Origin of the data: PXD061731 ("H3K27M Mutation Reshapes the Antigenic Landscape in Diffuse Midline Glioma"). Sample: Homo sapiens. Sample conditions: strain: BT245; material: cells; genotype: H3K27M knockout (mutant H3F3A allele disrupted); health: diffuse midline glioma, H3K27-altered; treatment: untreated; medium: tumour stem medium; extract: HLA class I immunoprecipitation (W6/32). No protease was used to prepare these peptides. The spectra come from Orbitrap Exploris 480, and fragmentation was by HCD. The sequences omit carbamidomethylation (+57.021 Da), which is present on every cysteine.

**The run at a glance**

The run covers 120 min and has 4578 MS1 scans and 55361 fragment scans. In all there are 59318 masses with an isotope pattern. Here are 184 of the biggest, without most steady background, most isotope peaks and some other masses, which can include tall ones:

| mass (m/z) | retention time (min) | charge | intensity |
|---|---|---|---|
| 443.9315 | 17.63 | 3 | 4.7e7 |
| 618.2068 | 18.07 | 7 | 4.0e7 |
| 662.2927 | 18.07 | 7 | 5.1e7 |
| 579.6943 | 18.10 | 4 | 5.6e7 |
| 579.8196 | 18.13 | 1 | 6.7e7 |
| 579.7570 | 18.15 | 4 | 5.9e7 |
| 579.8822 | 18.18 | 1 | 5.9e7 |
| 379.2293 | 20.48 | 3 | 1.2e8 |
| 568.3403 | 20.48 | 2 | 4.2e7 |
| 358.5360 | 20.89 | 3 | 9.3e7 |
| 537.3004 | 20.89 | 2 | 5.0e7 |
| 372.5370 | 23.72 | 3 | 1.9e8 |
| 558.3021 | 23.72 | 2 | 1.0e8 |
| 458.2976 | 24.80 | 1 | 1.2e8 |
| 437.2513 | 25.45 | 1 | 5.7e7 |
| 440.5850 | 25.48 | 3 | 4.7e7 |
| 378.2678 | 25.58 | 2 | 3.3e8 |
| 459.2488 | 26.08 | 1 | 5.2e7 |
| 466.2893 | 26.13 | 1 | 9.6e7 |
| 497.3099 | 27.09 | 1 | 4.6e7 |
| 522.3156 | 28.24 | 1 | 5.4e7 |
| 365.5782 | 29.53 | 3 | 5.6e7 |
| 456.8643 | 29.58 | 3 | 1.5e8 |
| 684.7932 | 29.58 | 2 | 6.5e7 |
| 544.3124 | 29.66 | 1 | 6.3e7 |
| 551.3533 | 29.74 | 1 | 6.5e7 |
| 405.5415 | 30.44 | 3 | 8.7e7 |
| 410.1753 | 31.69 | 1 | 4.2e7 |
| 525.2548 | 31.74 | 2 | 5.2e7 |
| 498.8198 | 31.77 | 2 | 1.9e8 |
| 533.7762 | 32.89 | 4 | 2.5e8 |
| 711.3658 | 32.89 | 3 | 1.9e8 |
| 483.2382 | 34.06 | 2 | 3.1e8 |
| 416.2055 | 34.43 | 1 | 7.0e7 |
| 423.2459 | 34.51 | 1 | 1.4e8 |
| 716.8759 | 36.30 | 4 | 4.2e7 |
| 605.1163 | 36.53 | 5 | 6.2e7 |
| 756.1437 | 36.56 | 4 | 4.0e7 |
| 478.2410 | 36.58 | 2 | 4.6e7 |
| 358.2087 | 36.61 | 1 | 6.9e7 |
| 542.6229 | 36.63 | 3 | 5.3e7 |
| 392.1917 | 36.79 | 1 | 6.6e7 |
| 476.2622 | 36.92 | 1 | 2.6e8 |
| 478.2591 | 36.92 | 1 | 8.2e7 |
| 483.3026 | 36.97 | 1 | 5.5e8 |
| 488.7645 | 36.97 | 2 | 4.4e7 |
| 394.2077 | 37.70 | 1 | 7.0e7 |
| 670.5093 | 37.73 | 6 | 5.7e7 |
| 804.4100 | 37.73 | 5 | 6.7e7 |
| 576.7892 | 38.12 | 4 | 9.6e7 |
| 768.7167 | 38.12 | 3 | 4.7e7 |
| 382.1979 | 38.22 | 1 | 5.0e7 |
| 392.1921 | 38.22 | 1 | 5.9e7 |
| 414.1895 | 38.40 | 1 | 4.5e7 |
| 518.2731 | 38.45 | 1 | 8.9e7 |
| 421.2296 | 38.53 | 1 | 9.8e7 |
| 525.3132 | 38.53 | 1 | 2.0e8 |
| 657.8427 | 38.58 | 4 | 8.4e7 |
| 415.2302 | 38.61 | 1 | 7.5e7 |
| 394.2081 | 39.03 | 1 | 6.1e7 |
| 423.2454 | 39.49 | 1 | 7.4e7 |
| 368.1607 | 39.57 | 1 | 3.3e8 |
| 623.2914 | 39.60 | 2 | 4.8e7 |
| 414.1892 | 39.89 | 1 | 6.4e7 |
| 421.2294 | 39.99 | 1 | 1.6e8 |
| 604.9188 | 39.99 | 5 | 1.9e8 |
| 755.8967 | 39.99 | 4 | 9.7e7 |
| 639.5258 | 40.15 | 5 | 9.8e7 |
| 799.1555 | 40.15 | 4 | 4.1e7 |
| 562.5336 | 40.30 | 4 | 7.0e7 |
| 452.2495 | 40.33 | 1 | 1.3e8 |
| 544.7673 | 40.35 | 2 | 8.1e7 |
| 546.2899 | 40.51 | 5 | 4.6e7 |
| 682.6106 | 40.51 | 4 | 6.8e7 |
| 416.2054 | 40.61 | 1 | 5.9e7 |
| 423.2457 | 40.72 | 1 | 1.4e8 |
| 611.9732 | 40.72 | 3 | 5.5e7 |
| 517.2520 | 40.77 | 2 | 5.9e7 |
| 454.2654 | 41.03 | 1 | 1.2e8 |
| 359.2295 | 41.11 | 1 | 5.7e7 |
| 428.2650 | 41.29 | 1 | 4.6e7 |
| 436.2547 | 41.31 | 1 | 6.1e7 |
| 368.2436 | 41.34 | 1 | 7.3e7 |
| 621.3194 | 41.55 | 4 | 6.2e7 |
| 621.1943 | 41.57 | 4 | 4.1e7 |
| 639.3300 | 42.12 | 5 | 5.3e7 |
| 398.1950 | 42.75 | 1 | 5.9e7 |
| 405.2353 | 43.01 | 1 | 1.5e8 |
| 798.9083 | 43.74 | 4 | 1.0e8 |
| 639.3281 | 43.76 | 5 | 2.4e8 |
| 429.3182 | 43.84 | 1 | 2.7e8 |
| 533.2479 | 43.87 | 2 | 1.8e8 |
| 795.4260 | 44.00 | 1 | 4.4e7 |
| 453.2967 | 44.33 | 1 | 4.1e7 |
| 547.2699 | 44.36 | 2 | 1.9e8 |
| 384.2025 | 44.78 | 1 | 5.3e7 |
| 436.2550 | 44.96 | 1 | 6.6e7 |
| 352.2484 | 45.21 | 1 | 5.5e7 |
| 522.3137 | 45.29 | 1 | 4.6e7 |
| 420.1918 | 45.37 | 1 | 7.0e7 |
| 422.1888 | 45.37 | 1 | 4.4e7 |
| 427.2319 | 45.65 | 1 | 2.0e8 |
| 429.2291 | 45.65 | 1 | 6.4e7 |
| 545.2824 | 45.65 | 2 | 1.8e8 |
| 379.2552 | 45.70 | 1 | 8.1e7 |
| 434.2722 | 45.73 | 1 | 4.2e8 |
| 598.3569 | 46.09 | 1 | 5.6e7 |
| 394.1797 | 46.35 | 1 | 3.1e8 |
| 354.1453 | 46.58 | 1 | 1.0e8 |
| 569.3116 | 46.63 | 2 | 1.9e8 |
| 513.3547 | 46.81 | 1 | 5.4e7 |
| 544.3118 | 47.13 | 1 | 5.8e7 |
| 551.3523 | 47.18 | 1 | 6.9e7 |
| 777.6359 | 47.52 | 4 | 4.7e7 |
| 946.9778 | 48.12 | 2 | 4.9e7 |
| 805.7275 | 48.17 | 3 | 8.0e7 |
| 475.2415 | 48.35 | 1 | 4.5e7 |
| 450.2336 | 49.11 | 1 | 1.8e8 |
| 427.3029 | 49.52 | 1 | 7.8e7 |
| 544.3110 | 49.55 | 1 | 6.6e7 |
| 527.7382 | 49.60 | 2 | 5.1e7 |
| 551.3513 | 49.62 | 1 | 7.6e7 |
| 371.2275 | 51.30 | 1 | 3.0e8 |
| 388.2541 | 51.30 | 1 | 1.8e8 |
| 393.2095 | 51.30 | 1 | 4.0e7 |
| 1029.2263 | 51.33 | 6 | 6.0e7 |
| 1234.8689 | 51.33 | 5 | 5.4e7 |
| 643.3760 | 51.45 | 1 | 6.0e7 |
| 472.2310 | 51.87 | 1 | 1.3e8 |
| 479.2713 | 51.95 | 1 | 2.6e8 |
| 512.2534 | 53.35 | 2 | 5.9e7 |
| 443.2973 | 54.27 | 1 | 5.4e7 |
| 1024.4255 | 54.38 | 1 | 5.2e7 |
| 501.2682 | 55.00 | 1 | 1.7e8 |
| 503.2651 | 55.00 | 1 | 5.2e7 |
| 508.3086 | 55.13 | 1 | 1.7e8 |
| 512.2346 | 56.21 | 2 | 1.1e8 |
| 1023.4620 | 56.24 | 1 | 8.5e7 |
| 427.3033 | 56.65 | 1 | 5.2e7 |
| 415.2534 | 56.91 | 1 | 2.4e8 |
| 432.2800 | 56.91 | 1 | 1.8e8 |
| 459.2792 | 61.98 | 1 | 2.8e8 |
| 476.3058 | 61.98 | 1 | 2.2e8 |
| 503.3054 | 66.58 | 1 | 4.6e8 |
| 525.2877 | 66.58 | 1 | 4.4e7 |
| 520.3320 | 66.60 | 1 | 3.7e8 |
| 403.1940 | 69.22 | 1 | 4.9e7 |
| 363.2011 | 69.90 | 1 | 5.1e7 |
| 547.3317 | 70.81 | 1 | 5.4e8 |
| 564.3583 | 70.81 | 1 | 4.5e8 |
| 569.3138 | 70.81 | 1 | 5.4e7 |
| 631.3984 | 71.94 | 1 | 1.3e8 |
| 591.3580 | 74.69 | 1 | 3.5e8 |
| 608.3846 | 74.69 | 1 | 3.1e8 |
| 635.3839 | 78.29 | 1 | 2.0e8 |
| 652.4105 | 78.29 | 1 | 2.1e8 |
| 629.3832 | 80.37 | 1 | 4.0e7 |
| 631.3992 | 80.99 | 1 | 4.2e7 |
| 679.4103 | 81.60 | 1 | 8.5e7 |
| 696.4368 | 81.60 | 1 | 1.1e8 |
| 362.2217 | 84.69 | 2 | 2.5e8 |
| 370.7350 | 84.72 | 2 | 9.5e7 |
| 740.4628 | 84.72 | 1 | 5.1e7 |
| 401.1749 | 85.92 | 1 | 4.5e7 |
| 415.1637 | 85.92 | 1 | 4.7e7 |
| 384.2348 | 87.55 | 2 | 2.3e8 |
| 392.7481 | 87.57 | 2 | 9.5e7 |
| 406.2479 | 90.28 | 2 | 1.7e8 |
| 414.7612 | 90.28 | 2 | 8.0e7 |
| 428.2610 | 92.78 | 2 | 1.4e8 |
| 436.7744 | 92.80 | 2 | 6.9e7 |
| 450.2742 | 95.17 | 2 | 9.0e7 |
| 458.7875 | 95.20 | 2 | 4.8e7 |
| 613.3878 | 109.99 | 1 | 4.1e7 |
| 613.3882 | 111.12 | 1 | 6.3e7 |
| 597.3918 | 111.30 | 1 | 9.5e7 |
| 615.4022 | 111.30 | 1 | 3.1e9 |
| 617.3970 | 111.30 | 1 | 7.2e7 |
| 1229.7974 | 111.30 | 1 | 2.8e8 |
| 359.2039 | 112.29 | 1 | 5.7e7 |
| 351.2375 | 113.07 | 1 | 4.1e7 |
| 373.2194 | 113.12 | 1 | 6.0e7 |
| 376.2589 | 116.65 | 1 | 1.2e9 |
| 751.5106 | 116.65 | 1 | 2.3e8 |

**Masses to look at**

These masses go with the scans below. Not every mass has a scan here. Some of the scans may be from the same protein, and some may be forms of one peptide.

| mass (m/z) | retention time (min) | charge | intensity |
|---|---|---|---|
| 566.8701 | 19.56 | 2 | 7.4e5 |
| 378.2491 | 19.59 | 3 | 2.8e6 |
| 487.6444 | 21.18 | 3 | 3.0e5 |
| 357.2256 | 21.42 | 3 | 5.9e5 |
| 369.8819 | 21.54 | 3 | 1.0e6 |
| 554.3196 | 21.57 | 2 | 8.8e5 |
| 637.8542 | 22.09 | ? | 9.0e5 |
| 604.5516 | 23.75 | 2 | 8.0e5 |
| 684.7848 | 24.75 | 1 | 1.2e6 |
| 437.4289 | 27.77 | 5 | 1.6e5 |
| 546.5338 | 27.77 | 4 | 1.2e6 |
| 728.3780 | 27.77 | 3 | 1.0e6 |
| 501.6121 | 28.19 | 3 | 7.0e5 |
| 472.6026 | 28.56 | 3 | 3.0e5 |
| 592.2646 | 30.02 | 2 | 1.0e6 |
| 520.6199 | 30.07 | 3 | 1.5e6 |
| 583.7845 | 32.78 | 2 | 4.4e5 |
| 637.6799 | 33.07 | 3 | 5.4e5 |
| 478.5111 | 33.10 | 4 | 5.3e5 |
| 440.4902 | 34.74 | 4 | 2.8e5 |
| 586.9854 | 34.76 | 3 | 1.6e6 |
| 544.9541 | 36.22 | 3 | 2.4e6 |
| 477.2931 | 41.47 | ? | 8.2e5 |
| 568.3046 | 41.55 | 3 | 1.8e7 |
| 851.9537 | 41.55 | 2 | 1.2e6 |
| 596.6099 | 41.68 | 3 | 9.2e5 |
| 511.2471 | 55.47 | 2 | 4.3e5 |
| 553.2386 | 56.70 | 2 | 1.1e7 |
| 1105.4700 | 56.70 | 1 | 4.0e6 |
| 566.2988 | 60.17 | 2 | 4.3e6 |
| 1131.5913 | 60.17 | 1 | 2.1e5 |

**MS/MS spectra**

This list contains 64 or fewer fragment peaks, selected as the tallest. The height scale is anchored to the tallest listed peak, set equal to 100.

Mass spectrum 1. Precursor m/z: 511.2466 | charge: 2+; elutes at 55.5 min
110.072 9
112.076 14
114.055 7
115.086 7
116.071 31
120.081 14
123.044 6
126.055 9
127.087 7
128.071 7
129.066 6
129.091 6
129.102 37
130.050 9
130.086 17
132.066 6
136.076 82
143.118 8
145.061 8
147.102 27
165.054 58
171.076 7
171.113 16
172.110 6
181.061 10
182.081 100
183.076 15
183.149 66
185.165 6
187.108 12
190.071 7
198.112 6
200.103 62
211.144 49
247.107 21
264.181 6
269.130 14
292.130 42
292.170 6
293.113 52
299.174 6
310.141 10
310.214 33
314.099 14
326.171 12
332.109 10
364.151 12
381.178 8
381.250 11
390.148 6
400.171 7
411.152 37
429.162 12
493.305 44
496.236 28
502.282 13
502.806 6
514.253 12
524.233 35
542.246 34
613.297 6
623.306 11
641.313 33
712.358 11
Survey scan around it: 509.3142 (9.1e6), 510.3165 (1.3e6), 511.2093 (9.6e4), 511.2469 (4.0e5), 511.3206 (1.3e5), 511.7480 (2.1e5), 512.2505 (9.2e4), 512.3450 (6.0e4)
Top candidate: ESDPIVAQY, 99%
Source protein: Titin (TTN, Q8WZ42)
Assigned peaks:
182.081: y1
310.141: y2
381.178: y3
332.109: b3
429.162: b4
542.246: b5
641.313: b6
712.358: b7
292.130: y2-H2O
293.113: y2-NH3
364.151: y3-NH3
314.099: b3-H2O
411.152: b4-H2O
524.233: b5-H2O
623.306: b6-H2O
514.253: a5
299.174: int(VAQ)
310.214: int(PIV)
326.171: int(DPI)
381.250: int(PIVA)
136.076: imm Y

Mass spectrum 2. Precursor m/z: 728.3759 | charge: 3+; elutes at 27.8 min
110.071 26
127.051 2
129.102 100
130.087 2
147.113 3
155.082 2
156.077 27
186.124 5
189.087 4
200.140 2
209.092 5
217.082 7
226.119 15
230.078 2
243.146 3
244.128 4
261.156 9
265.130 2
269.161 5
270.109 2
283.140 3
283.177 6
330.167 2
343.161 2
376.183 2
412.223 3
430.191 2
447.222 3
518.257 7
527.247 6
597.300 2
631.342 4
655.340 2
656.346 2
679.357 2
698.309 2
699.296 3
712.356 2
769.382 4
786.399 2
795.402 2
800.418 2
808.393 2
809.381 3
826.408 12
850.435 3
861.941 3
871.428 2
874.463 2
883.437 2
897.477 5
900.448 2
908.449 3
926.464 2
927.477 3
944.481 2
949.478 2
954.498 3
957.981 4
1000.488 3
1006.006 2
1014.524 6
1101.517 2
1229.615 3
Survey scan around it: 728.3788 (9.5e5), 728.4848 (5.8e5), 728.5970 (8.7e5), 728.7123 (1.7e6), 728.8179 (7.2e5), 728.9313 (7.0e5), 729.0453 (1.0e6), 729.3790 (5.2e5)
Top candidate: SELAQARDETKKTQNDVLH, 99%
Source protein: Radixin (RDX, P35241)
Assigned peaks:
156.077: y1
269.161: y2
597.300: y5
826.408: y7
954.498: y8
927.477: y16++
656.346: y17+++
217.082: b2
330.167: b3
871.428: b8
1101.517: b10
1229.615: b11
679.357: b12++
908.449: b16++
957.981: b17++
1014.524: b18++
808.393: y7-H2O
809.381: y7-NH3
1006.006: b18-NH3++
189.087: a2
110.071: imm H

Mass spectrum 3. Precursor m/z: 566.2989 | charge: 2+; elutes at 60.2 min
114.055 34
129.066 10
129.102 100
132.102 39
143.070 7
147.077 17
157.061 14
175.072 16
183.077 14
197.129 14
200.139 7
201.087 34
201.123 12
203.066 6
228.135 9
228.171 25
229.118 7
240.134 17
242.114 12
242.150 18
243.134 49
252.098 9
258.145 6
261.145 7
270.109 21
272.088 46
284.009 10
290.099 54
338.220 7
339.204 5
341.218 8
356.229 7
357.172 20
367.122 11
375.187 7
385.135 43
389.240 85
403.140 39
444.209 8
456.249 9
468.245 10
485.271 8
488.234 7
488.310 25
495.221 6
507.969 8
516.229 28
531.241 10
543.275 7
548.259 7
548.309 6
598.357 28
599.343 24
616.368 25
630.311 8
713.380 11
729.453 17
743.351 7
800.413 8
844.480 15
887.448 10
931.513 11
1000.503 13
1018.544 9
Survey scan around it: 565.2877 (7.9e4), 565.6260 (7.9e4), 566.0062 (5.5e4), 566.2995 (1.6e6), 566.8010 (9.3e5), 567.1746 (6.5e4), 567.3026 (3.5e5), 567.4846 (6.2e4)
Top candidate: (+42.01)-ASSDIQVKEL, 99%
Source protein: Stathmin (STMN1, P16949)
Assigned peaks:
132.102: y1
261.145: y2
389.240: y3
488.310: y4
616.368: y5
729.453: y6
844.480: y7
931.513: y8
1018.544: y9
114.055: b1
201.087: b2
516.229: b5
743.351: b7
1000.503: b9
243.134: y2-H2O
598.357: y5-H2O
599.343: y5-NH3
183.077: b2-H2O
270.109: b3-H2O
385.135: b4-H2O
488.234: a5
147.077: int(SS-CO)
157.061: int(SS-H2O)
175.072: int(SS)
200.139: int(QV-CO)
201.123: int(DI-CO)
203.066: int(SD)
228.135: int(QV)
228.171: int(VK)
229.118: int(DI)
240.134: int(KE-H2O)
242.150: int(IQ)
258.145: int(KE)
272.088: int(SSD-H2O)
290.099: int(SSD)
341.218: int(IQV)
356.229: int(QVK)
444.209: int(SDIQ)
456.249: int(DIQV)
485.271: int(QVKE)

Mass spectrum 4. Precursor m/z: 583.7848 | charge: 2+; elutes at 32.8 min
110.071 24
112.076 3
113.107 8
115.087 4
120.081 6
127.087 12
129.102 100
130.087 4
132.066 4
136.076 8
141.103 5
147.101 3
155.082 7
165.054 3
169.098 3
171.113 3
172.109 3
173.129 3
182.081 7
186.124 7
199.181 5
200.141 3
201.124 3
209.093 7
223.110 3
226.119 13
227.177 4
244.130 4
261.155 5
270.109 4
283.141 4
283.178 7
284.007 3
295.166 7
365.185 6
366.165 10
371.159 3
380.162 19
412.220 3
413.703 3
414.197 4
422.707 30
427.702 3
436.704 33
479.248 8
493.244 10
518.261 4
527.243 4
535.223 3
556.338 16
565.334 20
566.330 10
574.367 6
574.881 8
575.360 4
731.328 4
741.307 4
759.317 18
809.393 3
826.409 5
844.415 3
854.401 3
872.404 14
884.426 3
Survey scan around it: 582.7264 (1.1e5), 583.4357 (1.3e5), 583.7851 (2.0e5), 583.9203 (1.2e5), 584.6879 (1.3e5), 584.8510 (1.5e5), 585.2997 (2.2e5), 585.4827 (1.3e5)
Top candidate: GPQDHSHLLY, 99%
Source protein: Catenin delta-1 (CTNND1, O60716)
Assigned peaks:
182.081: y1
295.166: y2
884.426: y7
155.082: b2
283.141: b3
535.223: b5
759.317: b7
380.162: b7++
872.404: b8
436.704: b8++
493.244: b9++
741.307: b7-H2O
371.159: b7-H2O++
854.401: b8-H2O
427.702: b8-H2O++
127.087: a2
731.328: a7
110.071: imm H
136.076: imm Y

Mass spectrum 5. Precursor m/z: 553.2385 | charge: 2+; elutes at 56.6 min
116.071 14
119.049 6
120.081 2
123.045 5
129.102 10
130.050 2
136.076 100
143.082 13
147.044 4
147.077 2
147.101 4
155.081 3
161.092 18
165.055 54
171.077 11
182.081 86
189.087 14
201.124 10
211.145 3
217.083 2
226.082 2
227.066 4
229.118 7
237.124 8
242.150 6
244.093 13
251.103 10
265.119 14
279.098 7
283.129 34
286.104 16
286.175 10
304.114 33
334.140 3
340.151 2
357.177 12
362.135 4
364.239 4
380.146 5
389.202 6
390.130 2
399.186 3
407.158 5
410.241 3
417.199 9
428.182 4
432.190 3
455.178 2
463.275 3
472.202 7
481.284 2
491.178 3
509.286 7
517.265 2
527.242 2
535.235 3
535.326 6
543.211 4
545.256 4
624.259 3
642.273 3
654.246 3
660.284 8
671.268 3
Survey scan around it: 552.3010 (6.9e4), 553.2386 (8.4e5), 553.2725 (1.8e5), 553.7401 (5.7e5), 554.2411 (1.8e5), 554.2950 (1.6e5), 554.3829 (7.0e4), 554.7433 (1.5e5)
Top candidate: STDLQDYTY, 99%
Source protein: AP-2 complex subunit alpha-1 (AP2A1, O95782) (or a close relative)
Assigned peaks:
182.081: y1
283.129: y2
189.087: b2
304.114: b3
417.199: b4
545.256: b5
660.284: b6
265.119: y2-H2O
428.182: y3-H2O
543.211: y4-H2O
671.268: y5-H2O
171.077: b2-H2O
286.104: b3-H2O
399.186: b4-H2O
527.242: b5-H2O
642.273: b6-H2O
161.092: a2
389.202: a4
517.265: a5
201.124: int(DL-CO)
217.083: int(TD)
229.118: int(DL)
242.150: int(LQ)
244.093: int(QD)
251.103: int(DY-CO)
279.098: int(DY)
357.177: int(DLQ)
362.135: int(DYT-H2O)
380.146: int(DYT)
407.158: int(QDY)
472.202: int(DLQD)
136.076: imm Y

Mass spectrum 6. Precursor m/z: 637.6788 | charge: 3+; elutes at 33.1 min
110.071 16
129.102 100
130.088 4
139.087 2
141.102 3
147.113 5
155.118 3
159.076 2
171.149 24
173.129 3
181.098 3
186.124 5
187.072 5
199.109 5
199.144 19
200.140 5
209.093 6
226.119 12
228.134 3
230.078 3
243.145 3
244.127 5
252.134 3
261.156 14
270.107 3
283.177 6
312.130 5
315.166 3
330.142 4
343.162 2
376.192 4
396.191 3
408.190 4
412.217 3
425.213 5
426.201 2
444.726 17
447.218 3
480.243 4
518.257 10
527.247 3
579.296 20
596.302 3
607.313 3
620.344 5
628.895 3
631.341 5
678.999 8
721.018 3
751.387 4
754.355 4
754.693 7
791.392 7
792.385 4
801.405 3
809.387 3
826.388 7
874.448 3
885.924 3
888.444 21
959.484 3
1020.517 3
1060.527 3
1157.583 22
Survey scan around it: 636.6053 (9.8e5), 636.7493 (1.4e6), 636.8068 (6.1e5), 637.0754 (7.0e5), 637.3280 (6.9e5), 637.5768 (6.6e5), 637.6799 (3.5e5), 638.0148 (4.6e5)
Top candidate: VVLNGGTIPTAPPSHTGRH, 90%
Source protein: G-protein coupled receptor family C group 5 member B (GPRC5B, Q9NZH0)
Assigned peaks:
791.392: y7
888.444: y8
444.726: y8++
959.484: y9
480.243: y9++
1060.527: y10
1157.583: y11
579.296: y11++
199.144: b2
171.149: a2
330.142: int(NGGT)
110.071: imm H

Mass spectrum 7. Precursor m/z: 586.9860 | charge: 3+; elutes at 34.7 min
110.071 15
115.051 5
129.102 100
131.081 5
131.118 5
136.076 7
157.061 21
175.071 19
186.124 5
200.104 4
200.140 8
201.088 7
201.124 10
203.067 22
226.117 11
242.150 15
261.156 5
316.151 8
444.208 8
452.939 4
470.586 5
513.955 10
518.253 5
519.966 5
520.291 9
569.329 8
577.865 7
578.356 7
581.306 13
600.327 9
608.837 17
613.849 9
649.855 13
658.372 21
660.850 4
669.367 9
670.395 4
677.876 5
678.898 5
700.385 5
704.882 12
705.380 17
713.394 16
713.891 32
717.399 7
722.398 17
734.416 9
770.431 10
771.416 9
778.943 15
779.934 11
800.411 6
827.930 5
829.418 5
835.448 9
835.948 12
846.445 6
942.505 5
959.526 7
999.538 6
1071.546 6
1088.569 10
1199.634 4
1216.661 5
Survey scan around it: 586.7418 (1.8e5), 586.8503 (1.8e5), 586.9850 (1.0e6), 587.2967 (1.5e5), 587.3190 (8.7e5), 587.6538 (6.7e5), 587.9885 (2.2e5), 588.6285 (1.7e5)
Top candidate: SDIQVKELEKRASGQA, 99%
Source protein: Stathmin (STMN1, P16949)
Assigned peaks:
717.399: y7
846.445: y8
959.526: y9
1088.569: y10
1216.661: y11
608.837: y11++
658.372: y12++
722.398: y13++
778.943: y14++
203.067: b2
316.151: b3
444.208: b4
800.411: b7
771.416: b14++
835.448: b15++
200.104: y2-H2O
201.088: y2-NH3
829.418: y8-NH3
942.505: y9-NH3
1071.546: y10-NH3
1199.634: y11-NH3
600.327: y11-NH3++
649.855: y12-NH3++
713.394: y13-H2O++
713.891: y13-NH3++
770.431: y14-NH3++
175.071: a2
581.306: p-NH3+++
242.150: int(IQ)
835.948: b15++ 13C

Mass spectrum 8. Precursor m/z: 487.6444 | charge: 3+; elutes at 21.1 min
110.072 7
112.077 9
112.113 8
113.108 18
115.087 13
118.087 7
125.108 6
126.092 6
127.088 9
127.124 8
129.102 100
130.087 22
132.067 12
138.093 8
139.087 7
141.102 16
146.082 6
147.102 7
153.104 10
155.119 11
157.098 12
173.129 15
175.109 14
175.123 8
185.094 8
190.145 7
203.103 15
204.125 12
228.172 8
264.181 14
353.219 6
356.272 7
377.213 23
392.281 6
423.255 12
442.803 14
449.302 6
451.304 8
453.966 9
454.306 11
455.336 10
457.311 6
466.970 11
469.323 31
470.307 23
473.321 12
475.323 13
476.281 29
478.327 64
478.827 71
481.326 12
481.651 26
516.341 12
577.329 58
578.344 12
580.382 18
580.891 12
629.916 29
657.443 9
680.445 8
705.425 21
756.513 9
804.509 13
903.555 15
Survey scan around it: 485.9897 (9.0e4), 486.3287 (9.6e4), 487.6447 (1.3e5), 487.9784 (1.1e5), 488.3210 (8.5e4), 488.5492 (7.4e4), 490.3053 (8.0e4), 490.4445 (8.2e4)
Top candidate: TTVKKVVKTVTTR, 99%
Source protein: Catenin delta-1 (CTNND1, O60716)
Assigned peaks:
377.213: y3
476.281: y4
577.329: y5
705.425: y6
353.219: y6++
804.509: y7
903.555: y8
516.341: y9++
580.382: y10++
629.916: y11++
680.445: y12++
203.103: b2
442.803: b8++
185.094: b2-H2O
175.109: a2
455.336: int(VKKV)

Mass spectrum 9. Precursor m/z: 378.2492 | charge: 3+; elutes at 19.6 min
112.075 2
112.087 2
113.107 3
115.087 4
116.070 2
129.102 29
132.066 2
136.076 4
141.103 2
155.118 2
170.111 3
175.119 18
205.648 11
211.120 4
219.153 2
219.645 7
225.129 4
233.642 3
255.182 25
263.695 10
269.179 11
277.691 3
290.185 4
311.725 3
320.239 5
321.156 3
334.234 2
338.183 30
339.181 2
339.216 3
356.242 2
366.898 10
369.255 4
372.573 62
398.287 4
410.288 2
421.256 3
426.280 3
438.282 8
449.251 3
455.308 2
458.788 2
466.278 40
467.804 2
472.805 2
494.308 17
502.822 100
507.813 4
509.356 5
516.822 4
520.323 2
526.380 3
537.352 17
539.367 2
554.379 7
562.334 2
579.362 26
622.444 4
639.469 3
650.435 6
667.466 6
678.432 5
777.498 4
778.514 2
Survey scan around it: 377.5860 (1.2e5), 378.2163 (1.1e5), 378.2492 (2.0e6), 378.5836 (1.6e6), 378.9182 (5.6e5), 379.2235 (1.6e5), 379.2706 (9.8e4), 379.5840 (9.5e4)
Top candidate: KARVVLKYR, 99%
Source protein: Signal recognition particle 9 kDa protein (SRP9, P49458)
Assigned peaks:
175.119: y1
338.183: y2
466.278: y3
233.642: y3++
579.362: y4
290.185: y4++
678.432: y5
777.498: y6
502.822: y8++
356.242: b3
455.308: b4
554.379: b5
277.691: b5++
667.466: b6
334.234: b6++
398.287: b7++
321.156: y2-NH3
449.251: y3-NH3
225.129: y3-NH3++
562.334: y4-NH3
458.788: y7-NH3++
494.308: y8-NH3++
339.216: b3-NH3
170.111: b3-NH3++
438.282: b4-NH3
219.153: b4-H2O++
219.645: b4-NH3++
537.352: b5-NH3
269.179: b5-NH3++
650.435: b6-NH3
526.380: a5
639.469: a6
372.573: p-NH3+++
426.280: int(ARVV)
112.087: imm R-NH3
136.076: imm Y

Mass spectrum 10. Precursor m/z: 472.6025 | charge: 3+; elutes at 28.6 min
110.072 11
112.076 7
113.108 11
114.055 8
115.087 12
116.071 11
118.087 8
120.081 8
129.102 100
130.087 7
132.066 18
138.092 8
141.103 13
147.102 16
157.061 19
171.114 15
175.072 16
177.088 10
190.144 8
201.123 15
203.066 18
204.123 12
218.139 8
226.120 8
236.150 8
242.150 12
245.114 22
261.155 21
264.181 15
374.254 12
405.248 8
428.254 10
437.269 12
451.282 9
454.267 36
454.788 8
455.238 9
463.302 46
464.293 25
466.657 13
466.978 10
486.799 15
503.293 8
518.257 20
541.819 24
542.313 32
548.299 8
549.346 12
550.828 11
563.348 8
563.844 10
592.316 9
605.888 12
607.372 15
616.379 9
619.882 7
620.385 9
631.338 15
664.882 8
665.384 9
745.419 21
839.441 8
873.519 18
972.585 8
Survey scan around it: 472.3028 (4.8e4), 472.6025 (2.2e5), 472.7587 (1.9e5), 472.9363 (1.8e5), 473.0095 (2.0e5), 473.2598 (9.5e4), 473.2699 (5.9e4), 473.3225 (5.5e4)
Against scan 7, the neutral mass is about 343.15 Da lighter. The peaks in common include scan 7's b2. Shifted by that mass: that scan's y7 to 374.254 (y3 here), y8 to 503.293 (y4 here), y9 to 616.379 (y5 here), y10 to 745.419 (y6 here), y11 to 873.519 (y7 here).
Top candidate: SDIQVKELEKRA, 99%
Source protein: Stathmin (STMN1, P16949)
Assigned peaks:
374.254: y3
503.293: y4
616.379: y5
745.419: y6
873.519: y7
437.269: y7++
972.585: y8
486.799: y8++
550.828: y9++
607.372: y10++
405.248: y10+++
664.882: y11++
203.066: b2
428.254: y7-H2O++
541.819: y9-H2O++
542.313: y9-NH3++
175.072: a2
665.384: y11++ 13C

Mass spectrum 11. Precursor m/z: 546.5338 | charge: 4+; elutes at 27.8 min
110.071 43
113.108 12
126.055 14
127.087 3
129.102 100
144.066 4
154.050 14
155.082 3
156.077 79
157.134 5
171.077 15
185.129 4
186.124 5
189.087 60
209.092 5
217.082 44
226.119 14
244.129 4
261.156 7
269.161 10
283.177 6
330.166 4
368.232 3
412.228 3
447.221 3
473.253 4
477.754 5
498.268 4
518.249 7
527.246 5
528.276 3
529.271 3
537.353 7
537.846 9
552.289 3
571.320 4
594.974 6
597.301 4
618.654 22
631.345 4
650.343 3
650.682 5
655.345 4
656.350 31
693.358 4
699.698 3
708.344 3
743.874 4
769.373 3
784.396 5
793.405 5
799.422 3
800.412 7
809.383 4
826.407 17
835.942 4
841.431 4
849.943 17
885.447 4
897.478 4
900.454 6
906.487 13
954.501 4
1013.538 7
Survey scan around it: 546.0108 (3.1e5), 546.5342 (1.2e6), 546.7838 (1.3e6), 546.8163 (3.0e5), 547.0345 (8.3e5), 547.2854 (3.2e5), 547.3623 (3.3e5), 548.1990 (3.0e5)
Same neutral mass as scan 2, in a different charge state and at about the same time. The peaks in common include that scan's b2, b3, y1, y2, y5, y7, y8 and y17+++.
Top candidate: SELAQARDETKKTQNDVLH, 99%
Source protein: Radixin (RDX, P35241)
Assigned peaks:
156.077: y1
269.161: y2
368.232: y3
597.301: y5
826.407: y7
954.501: y8
477.754: y8++
552.289: y14+++
594.974: y15+++
618.654: y16+++
656.350: y17+++
217.082: b2
330.166: b3
809.383: y7-NH3
189.087: a2
157.134: int(LA-CO)
185.129: int(LA)
110.071: imm H

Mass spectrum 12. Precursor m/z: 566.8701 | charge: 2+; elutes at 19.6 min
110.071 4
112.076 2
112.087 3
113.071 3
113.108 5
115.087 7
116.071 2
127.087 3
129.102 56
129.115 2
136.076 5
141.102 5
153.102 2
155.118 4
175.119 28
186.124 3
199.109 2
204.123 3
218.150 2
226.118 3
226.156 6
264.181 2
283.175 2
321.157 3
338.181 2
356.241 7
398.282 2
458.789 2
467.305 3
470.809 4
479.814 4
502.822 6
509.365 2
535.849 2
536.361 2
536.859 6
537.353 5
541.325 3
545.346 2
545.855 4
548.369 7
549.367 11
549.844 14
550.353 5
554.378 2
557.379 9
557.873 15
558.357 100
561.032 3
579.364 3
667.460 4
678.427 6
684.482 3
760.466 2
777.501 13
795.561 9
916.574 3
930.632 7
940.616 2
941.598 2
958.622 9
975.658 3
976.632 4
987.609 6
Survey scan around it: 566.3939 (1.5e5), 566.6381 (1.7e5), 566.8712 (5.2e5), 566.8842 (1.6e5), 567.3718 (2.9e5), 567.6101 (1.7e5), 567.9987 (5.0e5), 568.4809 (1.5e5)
Same neutral mass as scan 9, at another charge and at about the same time. Shared peaks include scan 9's b6, b7++, y1, y2, y4, y5, y6 and y8++.
Top candidate: KARVVLKYR, 99%
Source protein: Signal recognition particle 9 kDa protein (SRP9, P49458)
Assigned peaks:
175.119: y1
338.181: y2
579.364: y4
678.427: y5
777.501: y6
467.305: y7++
502.822: y8++
356.241: b3
554.378: b5
667.460: b6
795.561: b7
398.282: b7++
958.622: b8
479.814: b8++
321.157: y2-NH3
760.466: y6-NH3
916.574: y7-NH3
458.789: y7-NH3++
987.609: y8-NH3
536.361: b5-H2O
537.353: b5-NH3
940.616: b8-H2O
941.598: b8-NH3
470.809: b8-H2O++
930.632: a8
558.357: p-NH3++
112.087: imm R-NH3
129.115: imm R
136.076: imm Y

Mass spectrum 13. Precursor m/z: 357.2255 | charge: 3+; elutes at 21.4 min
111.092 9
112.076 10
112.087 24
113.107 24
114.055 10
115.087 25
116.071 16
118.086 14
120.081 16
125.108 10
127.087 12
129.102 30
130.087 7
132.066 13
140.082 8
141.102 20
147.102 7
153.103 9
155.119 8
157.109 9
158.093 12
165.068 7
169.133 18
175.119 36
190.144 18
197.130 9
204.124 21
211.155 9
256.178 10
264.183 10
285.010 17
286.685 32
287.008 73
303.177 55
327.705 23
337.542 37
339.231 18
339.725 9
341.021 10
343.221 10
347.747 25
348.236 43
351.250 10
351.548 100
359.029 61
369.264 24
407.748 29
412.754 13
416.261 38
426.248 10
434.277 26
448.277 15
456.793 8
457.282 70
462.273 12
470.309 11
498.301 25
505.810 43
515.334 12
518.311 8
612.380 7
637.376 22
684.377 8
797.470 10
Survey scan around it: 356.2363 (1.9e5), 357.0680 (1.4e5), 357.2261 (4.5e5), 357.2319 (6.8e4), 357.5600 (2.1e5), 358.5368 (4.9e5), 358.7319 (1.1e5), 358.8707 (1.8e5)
Top candidate: RVLERIGAR, 99%
Source protein: Mediator of RNA polymerase II transcription subunit 23 (MED23, Q9ULK4)
Assigned peaks:
175.119: y1
303.177: y3
416.261: y4
286.685: y5++
407.748: y7++
457.282: y8++
256.178: b2
369.264: b3
498.301: b4
327.705: b5++
412.754: b7++
448.277: b8++
157.109: y1-H2O
158.093: y1-NH3
684.377: y6-NH3
797.470: y7-NH3
120.081: b2-NH3++
351.250: b3-H2O
637.376: b5-NH3
470.309: a4
351.548: p-NH3+++
112.087: imm R-NH3

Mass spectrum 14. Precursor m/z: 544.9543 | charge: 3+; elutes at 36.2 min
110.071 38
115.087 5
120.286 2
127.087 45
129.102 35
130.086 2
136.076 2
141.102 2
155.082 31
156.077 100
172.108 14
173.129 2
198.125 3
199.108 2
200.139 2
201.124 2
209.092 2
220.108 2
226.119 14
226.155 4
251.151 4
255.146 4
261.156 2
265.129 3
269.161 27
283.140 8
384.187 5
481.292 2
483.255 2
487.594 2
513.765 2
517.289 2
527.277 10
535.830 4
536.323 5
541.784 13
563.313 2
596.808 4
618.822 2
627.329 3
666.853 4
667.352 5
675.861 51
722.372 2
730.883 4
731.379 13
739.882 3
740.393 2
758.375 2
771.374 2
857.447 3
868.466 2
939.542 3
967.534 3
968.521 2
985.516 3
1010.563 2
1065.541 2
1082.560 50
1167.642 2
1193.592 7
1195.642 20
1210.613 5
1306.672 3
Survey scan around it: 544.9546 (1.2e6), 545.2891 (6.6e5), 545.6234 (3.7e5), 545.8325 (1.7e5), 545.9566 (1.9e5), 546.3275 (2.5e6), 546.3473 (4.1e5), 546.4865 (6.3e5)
Top candidate: GPQPQVRVGGSSVDLH, 99%
Source protein: Catenin delta-1 (CTNND1, O60716)
Assigned peaks:
156.077: y1
269.161: y2
384.187: y3
483.255: y4
771.374: y8
513.765: y10++
563.313: y11++
627.329: y12++
675.861: y13++
739.882: y14++
155.082: b2
283.140: b3
251.151: y2-H2O
618.822: y12-NH3++
666.853: y13-H2O++
667.352: y13-NH3++
731.379: y14-NH3++
265.129: b3-H2O
730.883: b15-NH3++
127.087: a2
255.146: a3
198.125: int(PQ-CO)
226.119: int(PQ)
110.071: imm H

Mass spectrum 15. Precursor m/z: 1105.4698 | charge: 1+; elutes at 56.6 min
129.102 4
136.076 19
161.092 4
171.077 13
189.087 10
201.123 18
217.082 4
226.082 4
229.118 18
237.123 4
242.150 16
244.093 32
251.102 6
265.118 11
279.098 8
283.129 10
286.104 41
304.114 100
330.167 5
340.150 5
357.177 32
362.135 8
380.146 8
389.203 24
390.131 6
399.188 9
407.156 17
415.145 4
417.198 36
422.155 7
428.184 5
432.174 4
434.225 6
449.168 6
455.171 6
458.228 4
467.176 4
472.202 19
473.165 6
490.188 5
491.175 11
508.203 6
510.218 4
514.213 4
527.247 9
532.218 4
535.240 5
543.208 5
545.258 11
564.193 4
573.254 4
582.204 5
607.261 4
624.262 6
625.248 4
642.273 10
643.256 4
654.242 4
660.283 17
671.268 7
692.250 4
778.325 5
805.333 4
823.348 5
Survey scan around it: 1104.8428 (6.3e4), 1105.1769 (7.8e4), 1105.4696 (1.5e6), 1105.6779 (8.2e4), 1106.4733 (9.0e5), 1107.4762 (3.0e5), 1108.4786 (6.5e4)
Same neutral mass as scan 5, at another charge and at about the same time. Shared peaks include that scan's b2, b3, b4, b5, b6 and y2.
Top candidate: STDLQDYTY, 99%
Source protein: AP-2 complex subunit alpha-1 (AP2A1, O95782) (or a close relative)
Assigned peaks:
283.129: y2
189.087: b2
304.114: b3
417.198: b4
545.258: b5
660.283: b6
823.348: b7
265.118: y2-H2O
428.184: y3-H2O
543.208: y4-H2O
671.268: y5-H2O
399.188: b4-H2O
527.247: b5-H2O
642.273: b6-H2O
643.256: b6-NH3
805.333: b7-H2O
161.092: a2
389.203: a4
330.167: int(TDL)
357.177: int(DLQ)
362.135: int(DYT-H2O)
380.146: int(DYT)
407.156: int(QDY)
458.228: int(TDLQ)
472.202: int(DLQD)
508.203: int(QDYT)
136.076: imm Y

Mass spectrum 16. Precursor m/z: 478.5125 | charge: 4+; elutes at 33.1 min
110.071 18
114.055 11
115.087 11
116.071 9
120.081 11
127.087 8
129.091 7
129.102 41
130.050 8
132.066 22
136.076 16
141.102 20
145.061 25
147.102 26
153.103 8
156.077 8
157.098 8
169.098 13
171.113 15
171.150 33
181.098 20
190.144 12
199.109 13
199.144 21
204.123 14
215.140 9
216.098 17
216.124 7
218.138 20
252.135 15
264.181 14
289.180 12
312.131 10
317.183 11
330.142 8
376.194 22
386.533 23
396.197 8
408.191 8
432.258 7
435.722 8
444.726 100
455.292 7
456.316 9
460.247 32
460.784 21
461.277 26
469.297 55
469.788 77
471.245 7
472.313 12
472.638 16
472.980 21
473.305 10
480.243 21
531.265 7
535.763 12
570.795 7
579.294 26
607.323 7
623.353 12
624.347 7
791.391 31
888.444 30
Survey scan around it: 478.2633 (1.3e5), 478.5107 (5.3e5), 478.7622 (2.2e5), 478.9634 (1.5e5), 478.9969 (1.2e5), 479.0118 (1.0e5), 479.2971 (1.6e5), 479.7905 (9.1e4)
Same neutral mass as scan 6, at another charge and at about the same time. The peaks in common include scan 6's b2, y7, y8, y8++, y9++ and y11++.
Top candidate: VVLNGGTIPTAPPSHTGRH, 90%
Source protein: G-protein coupled receptor family C group 5 member B (GPRC5B, Q9NZH0)
Assigned peaks:
156.077: y1
791.391: y7
396.197: y7++
888.444: y8
444.726: y8++
480.243: y9++
579.294: y11++
386.533: y11+++
199.144: b2
435.722: y8-H2O++
471.245: y9-H2O++
623.353: b7-H2O
171.150: a2
216.098: int(GGT)
330.142: int(NGGT)
110.071: imm H

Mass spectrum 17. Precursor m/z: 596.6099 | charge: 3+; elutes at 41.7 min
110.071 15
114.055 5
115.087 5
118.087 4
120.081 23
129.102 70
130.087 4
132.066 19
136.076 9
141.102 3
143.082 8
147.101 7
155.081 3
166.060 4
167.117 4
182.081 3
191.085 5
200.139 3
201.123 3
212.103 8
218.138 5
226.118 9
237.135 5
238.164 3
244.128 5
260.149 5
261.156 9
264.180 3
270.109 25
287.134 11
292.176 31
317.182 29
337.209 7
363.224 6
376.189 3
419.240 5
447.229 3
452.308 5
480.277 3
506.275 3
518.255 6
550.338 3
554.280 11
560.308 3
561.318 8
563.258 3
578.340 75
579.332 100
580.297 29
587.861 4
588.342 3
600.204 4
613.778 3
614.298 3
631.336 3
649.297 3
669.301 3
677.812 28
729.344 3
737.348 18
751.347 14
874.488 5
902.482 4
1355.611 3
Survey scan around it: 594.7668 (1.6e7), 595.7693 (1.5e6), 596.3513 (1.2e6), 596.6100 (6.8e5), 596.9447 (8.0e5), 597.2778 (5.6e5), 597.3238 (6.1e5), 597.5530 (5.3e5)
Top candidate: SMDEHNAALRTAGFPNG, 90%
Source protein: G-protein coupled receptor family C group 5 member B (GPRC5B, Q9NZH0)
Assigned peaks:
287.134: y3
600.204: b5
563.258: b10++
613.778: b11++
649.297: b12++
677.812: b13++
751.347: b14++
270.109: y3-NH3
669.301: b13-NH3++
191.085: a2
110.071: imm H
120.081: imm F

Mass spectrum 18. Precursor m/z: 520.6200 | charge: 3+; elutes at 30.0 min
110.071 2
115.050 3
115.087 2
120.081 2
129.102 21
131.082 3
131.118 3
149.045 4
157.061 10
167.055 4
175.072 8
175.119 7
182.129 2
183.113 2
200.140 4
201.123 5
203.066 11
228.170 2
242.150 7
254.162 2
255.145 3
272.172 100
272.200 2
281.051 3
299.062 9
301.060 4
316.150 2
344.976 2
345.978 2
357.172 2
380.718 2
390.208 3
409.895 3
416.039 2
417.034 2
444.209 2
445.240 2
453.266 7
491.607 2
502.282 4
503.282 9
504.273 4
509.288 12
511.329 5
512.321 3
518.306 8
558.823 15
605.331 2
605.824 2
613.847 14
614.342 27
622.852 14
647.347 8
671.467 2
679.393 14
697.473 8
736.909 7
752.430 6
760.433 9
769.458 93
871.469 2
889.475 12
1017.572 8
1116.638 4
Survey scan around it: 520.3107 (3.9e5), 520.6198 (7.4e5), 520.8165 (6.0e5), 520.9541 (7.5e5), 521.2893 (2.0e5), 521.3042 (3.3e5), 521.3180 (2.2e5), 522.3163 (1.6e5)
Relative to scan 10, the neutral mass is about 144.05 Da heavier. Recurring here: that scan's b2. Moved by the same mass: that scan's y3 to 518.306 (y5 here), y4 to 647.347 (y6 here), y5 to 760.433 (y7 here), y6 to 889.475 (y8 here), y7 to 1017.572 (y9 here).
Top candidate: SDIQVKELEKRASG, 99%
Source protein: Stathmin (STMN1, P16949)
Assigned peaks:
390.208: y4
518.306: y5
647.347: y6
760.433: y7
380.718: y7++
889.475: y8
445.240: y8++
1017.572: y9
509.288: y9++
1116.638: y10
558.823: y10++
622.852: y11++
679.393: y12++
453.266: y12+++
736.909: y13++
491.607: y13+++
203.066: b2
316.150: b3
444.209: b4
871.469: y8-H2O
613.847: y11-H2O++
614.342: y11-NH3++
175.072: a2

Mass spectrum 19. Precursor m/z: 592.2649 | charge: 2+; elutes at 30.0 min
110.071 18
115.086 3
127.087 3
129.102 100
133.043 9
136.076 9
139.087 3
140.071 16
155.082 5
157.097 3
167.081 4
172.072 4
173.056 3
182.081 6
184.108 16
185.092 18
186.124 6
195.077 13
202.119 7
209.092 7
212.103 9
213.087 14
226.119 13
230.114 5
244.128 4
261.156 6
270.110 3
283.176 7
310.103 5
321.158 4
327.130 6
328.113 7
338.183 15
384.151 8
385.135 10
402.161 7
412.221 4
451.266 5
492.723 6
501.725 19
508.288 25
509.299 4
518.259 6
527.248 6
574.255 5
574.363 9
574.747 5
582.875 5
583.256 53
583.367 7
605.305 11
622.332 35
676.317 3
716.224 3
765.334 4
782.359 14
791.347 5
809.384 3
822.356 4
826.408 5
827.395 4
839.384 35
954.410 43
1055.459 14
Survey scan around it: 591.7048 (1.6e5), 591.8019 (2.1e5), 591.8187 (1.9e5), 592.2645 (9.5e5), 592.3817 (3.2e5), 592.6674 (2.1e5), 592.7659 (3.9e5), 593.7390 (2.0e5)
Top candidate: QTDGCNGLRY, 99%
Source protein: General transcription factor IIH subunit 1 (GTF2H1, P32780)
Assigned peaks:
182.081: y1
338.183: y2
451.266: y3
508.288: y4
622.332: y5
782.359: y6
839.384: y7
954.410: y8
1055.459: y9
230.114: b2
402.161: b4
501.725: b9++
321.158: y2-NH3
605.305: y5-NH3
765.334: y6-NH3
822.356: y7-NH3
212.103: b2-H2O
213.087: b2-NH3
327.130: b3-H2O
328.113: b3-NH3
384.151: b4-H2O
385.135: b4-NH3
492.723: b9-H2O++
202.119: a2
583.256: p-H2O++
172.072: int(NG)
173.056: int(DG)
133.043: imm C(cam)
136.076: imm Y

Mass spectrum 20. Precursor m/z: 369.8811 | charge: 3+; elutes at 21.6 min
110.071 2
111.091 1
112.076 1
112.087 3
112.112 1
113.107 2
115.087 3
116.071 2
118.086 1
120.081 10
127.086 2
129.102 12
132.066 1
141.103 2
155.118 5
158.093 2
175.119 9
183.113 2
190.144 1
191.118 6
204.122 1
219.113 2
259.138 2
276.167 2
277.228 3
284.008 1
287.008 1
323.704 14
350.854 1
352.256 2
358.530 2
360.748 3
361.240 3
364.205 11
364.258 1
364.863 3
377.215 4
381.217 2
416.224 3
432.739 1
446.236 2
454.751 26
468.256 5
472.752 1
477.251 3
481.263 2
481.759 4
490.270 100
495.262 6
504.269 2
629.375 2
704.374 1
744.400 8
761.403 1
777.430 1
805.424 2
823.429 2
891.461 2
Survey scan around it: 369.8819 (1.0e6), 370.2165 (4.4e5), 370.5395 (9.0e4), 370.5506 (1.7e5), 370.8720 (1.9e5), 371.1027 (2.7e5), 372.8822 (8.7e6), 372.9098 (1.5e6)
Top candidate: KAFDRITTR, 99%
Source protein: Eukaryotic translation initiation factor 3 subunit D (EIF3D, O15371)
Assigned peaks:
175.119: y1
276.167: y2
377.215: y3
323.704: y5++
381.217: y6++
454.751: y7++
490.270: y8++
158.093: y1-NH3
259.138: y2-NH3
629.375: y5-NH3
744.400: y6-NH3
891.461: y7-NH3
446.236: y7-NH3++
481.263: y8-H2O++
481.759: y8-NH3++
183.113: b2-NH3
364.205: p-NH3+++
191.118: int(AF-CO)
219.113: int(AF)
112.087: imm R-NH3
120.081: imm F

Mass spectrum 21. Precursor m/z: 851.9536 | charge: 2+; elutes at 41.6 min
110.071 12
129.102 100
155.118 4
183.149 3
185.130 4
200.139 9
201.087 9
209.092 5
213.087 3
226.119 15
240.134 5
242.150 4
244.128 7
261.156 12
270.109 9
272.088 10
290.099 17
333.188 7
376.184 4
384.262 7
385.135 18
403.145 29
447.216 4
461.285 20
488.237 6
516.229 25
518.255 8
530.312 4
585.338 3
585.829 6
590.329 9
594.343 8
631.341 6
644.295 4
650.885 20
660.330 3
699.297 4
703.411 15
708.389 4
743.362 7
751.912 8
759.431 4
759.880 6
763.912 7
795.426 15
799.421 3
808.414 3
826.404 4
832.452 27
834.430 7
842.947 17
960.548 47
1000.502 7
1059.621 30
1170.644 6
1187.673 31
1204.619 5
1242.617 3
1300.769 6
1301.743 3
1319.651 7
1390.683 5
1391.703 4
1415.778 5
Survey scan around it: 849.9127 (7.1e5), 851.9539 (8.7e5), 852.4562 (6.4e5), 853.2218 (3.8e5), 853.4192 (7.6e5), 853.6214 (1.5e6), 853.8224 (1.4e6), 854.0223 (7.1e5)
Relative to scan 3, this peptide measures about 571.31 Da heavier. The peaks in common include that scan's b2, b5, b7 and b9. Shifted by that mass: scan 3's y1 to 703.411 (y6 here), y2 to 832.452 (y7 here), y3 to 960.548 (y8 here), y4 to 1059.621 (y9 here), y5 to 1187.673 (y10 here).
Top candidate: (+42.01)-ASSDIQVKELEKRAS, 99%
Source protein: Stathmin (STMN1, P16949)
Assigned peaks:
333.188: y3
461.285: y4
590.329: y5
703.411: y6
832.452: y7
960.548: y8
1059.621: y9
530.312: y9++
1187.673: y10
594.343: y10++
1300.769: y11
650.885: y11++
1415.778: y12
708.389: y12++
751.912: y13++
795.426: y14++
201.087: b2
403.145: b4
516.229: b5
644.295: b6
743.362: b7
1000.502: b9
1242.617: b11
763.912: b13++
799.421: b14++
1170.644: y10-NH3
585.338: y10-H2O++
585.829: y10-NH3++
270.109: b3-H2O
385.135: b4-H2O
488.237: a5
842.947: p-H2O++
242.150: int(IQ)
272.088: int(SSD-H2O)
290.099: int(SSD)

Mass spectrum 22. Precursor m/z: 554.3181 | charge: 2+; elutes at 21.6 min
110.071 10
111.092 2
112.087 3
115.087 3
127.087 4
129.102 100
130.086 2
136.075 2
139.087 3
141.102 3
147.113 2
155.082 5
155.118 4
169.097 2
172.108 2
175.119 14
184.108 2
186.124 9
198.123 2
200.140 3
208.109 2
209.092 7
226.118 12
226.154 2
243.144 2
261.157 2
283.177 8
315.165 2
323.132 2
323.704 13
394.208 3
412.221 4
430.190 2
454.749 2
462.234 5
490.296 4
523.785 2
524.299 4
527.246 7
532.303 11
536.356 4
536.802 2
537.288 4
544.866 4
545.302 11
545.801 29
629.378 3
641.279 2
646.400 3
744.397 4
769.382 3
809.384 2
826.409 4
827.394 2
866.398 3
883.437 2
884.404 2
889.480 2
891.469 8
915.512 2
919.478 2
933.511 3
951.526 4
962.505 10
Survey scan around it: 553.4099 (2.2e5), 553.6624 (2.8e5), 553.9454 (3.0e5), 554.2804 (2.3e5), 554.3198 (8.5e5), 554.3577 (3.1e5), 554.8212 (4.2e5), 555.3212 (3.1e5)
Same neutral mass as scan 20, at another charge and at about the same time. Recurring here: that scan's y1, y5++ and y7++.
Top candidate: KAFDRITTR, 99%
Source protein: Eukaryotic translation initiation factor 3 subunit D (EIF3D, O15371)
Assigned peaks:
175.119: y1
490.296: y4
646.400: y5
323.704: y5++
454.749: y7++
200.140: b2
462.234: b4
933.511: b8
629.378: y5-NH3
744.397: y6-NH3
891.469: y7-NH3
962.505: y8-NH3
915.512: b8-H2O
545.302: p-H2O++
545.801: p-NH3++
112.087: imm R-NH3

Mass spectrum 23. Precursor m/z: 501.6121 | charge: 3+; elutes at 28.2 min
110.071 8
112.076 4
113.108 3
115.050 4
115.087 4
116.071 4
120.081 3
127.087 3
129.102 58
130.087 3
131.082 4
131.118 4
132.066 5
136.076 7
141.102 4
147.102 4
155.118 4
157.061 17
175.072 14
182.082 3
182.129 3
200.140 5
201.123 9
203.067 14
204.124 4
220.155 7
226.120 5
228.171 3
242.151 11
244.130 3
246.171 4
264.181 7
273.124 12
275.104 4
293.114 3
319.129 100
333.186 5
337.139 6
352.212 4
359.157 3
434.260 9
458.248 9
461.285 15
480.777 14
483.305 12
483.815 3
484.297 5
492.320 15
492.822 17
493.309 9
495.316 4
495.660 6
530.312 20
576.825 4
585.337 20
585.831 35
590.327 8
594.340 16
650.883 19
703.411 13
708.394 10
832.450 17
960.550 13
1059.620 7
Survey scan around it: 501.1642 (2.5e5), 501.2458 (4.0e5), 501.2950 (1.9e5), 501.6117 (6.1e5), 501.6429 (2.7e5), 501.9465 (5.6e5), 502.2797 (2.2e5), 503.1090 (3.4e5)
Compared with scan 18, this peptide measures about 57.02 Da lighter. The peaks in common include that scan's b2. Shifted by that mass, divided by the ion's charge: scan 18's y4 to 333.186 (y3 here), y5 to 461.285 (y4 here), y6 to 590.327 (y5 here), y7 to 703.411 (y6 here), y7++ to 352.212 (y6++ here).
Top candidate: SDIQVKELEKRAS, 99%
Source protein: Stathmin (STMN1, P16949)
Assigned peaks:
333.186: y3
461.285: y4
590.327: y5
703.411: y6
352.212: y6++
832.450: y7
960.550: y8
480.777: y8++
1059.620: y9
530.312: y9++
594.340: y10++
650.883: y11++
434.260: y11+++
708.394: y12++
203.067: b2
585.831: b10++
585.337: y10-H2O++
576.825: b10-H2O++
175.072: a2

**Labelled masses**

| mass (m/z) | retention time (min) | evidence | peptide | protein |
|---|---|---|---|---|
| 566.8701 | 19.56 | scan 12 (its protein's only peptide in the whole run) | KARVVLKYR | SRP9 (rests on one peptide) |
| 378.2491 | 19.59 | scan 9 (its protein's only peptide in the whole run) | KARVVLKYR | SRP9 (rests on one peptide) |
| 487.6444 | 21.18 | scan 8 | TTVKKVVKTVTTR | CTNND1 |
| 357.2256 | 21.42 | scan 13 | RVLERIGAR | MED23 |
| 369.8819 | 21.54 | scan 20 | KAFDRITTR | EIF3D |
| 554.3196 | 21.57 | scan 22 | KAFDRITTR | EIF3D |
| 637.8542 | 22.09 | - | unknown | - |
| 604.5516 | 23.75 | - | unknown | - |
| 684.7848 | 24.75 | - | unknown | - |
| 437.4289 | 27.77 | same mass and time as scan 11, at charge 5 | SELAQARDETKKTQNDVLH | RDX |
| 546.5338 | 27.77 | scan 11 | SELAQARDETKKTQNDVLH | RDX |
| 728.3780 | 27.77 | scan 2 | SELAQARDETKKTQNDVLH | RDX |
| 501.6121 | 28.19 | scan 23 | SDIQVKELEKRAS | STMN1 |
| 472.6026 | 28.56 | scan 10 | SDIQVKELEKRA | STMN1 |
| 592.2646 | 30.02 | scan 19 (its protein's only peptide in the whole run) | QTDGCNGLRY | GTF2H1 (rests on one peptide) |
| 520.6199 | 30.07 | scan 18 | SDIQVKELEKRASG | STMN1 |
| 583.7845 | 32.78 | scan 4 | GPQDHSHLLY | CTNND1 |
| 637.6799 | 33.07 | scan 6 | VVLNGGTIPTAPPSHTGRH | GPRC5B |
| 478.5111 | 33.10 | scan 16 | VVLNGGTIPTAPPSHTGRH | GPRC5B |
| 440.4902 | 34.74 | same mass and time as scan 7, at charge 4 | SDIQVKELEKRASGQA | STMN1 |
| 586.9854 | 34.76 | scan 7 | SDIQVKELEKRASGQA | STMN1 |
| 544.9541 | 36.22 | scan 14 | GPQPQVRVGGSSVDLH | CTNND1 |
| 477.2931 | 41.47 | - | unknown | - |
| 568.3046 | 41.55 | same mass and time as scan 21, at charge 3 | (+42.01)-ASSDIQVKELEKRAS | STMN1 |
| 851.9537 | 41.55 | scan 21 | (+42.01)-ASSDIQVKELEKRAS | STMN1 |
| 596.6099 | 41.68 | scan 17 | SMDEHNAALRTAGFPNG | GPRC5B |
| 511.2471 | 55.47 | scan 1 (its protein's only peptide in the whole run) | ESDPIVAQY | TTN (rests on one peptide) |
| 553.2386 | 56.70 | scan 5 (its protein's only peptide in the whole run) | STDLQDYTY | AP2A1 (or a close relative) (rests on one peptide) |
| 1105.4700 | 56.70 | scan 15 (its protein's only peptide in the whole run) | STDLQDYTY | AP2A1 (or a close relative) (rests on one peptide) |
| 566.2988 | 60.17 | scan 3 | (+42.01)-ASSDIQVKEL | STMN1 |
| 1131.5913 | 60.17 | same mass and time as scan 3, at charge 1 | (+42.01)-ASSDIQVKEL | STMN1 |

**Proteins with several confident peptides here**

- Scans 3, 7, 10, 18, 21 and 23: 6 peptides of Stathmin (STMN1, P16949). These scans cover residues 2-19 of its 149 residues.
- Scans 4, 8 and 14: 3 peptides of Catenin delta-1 (CTNND1, O60716). These scans cover residues 87-96, 139-151 and 258-273 of its 968 residues.
- Scans 6, 16 and 17: 2 peptides of G-protein coupled receptor family C group 5 member B (GPRC5B, Q9NZH0). These scans cover residues 337-353 and 383-401 of its 403 residues.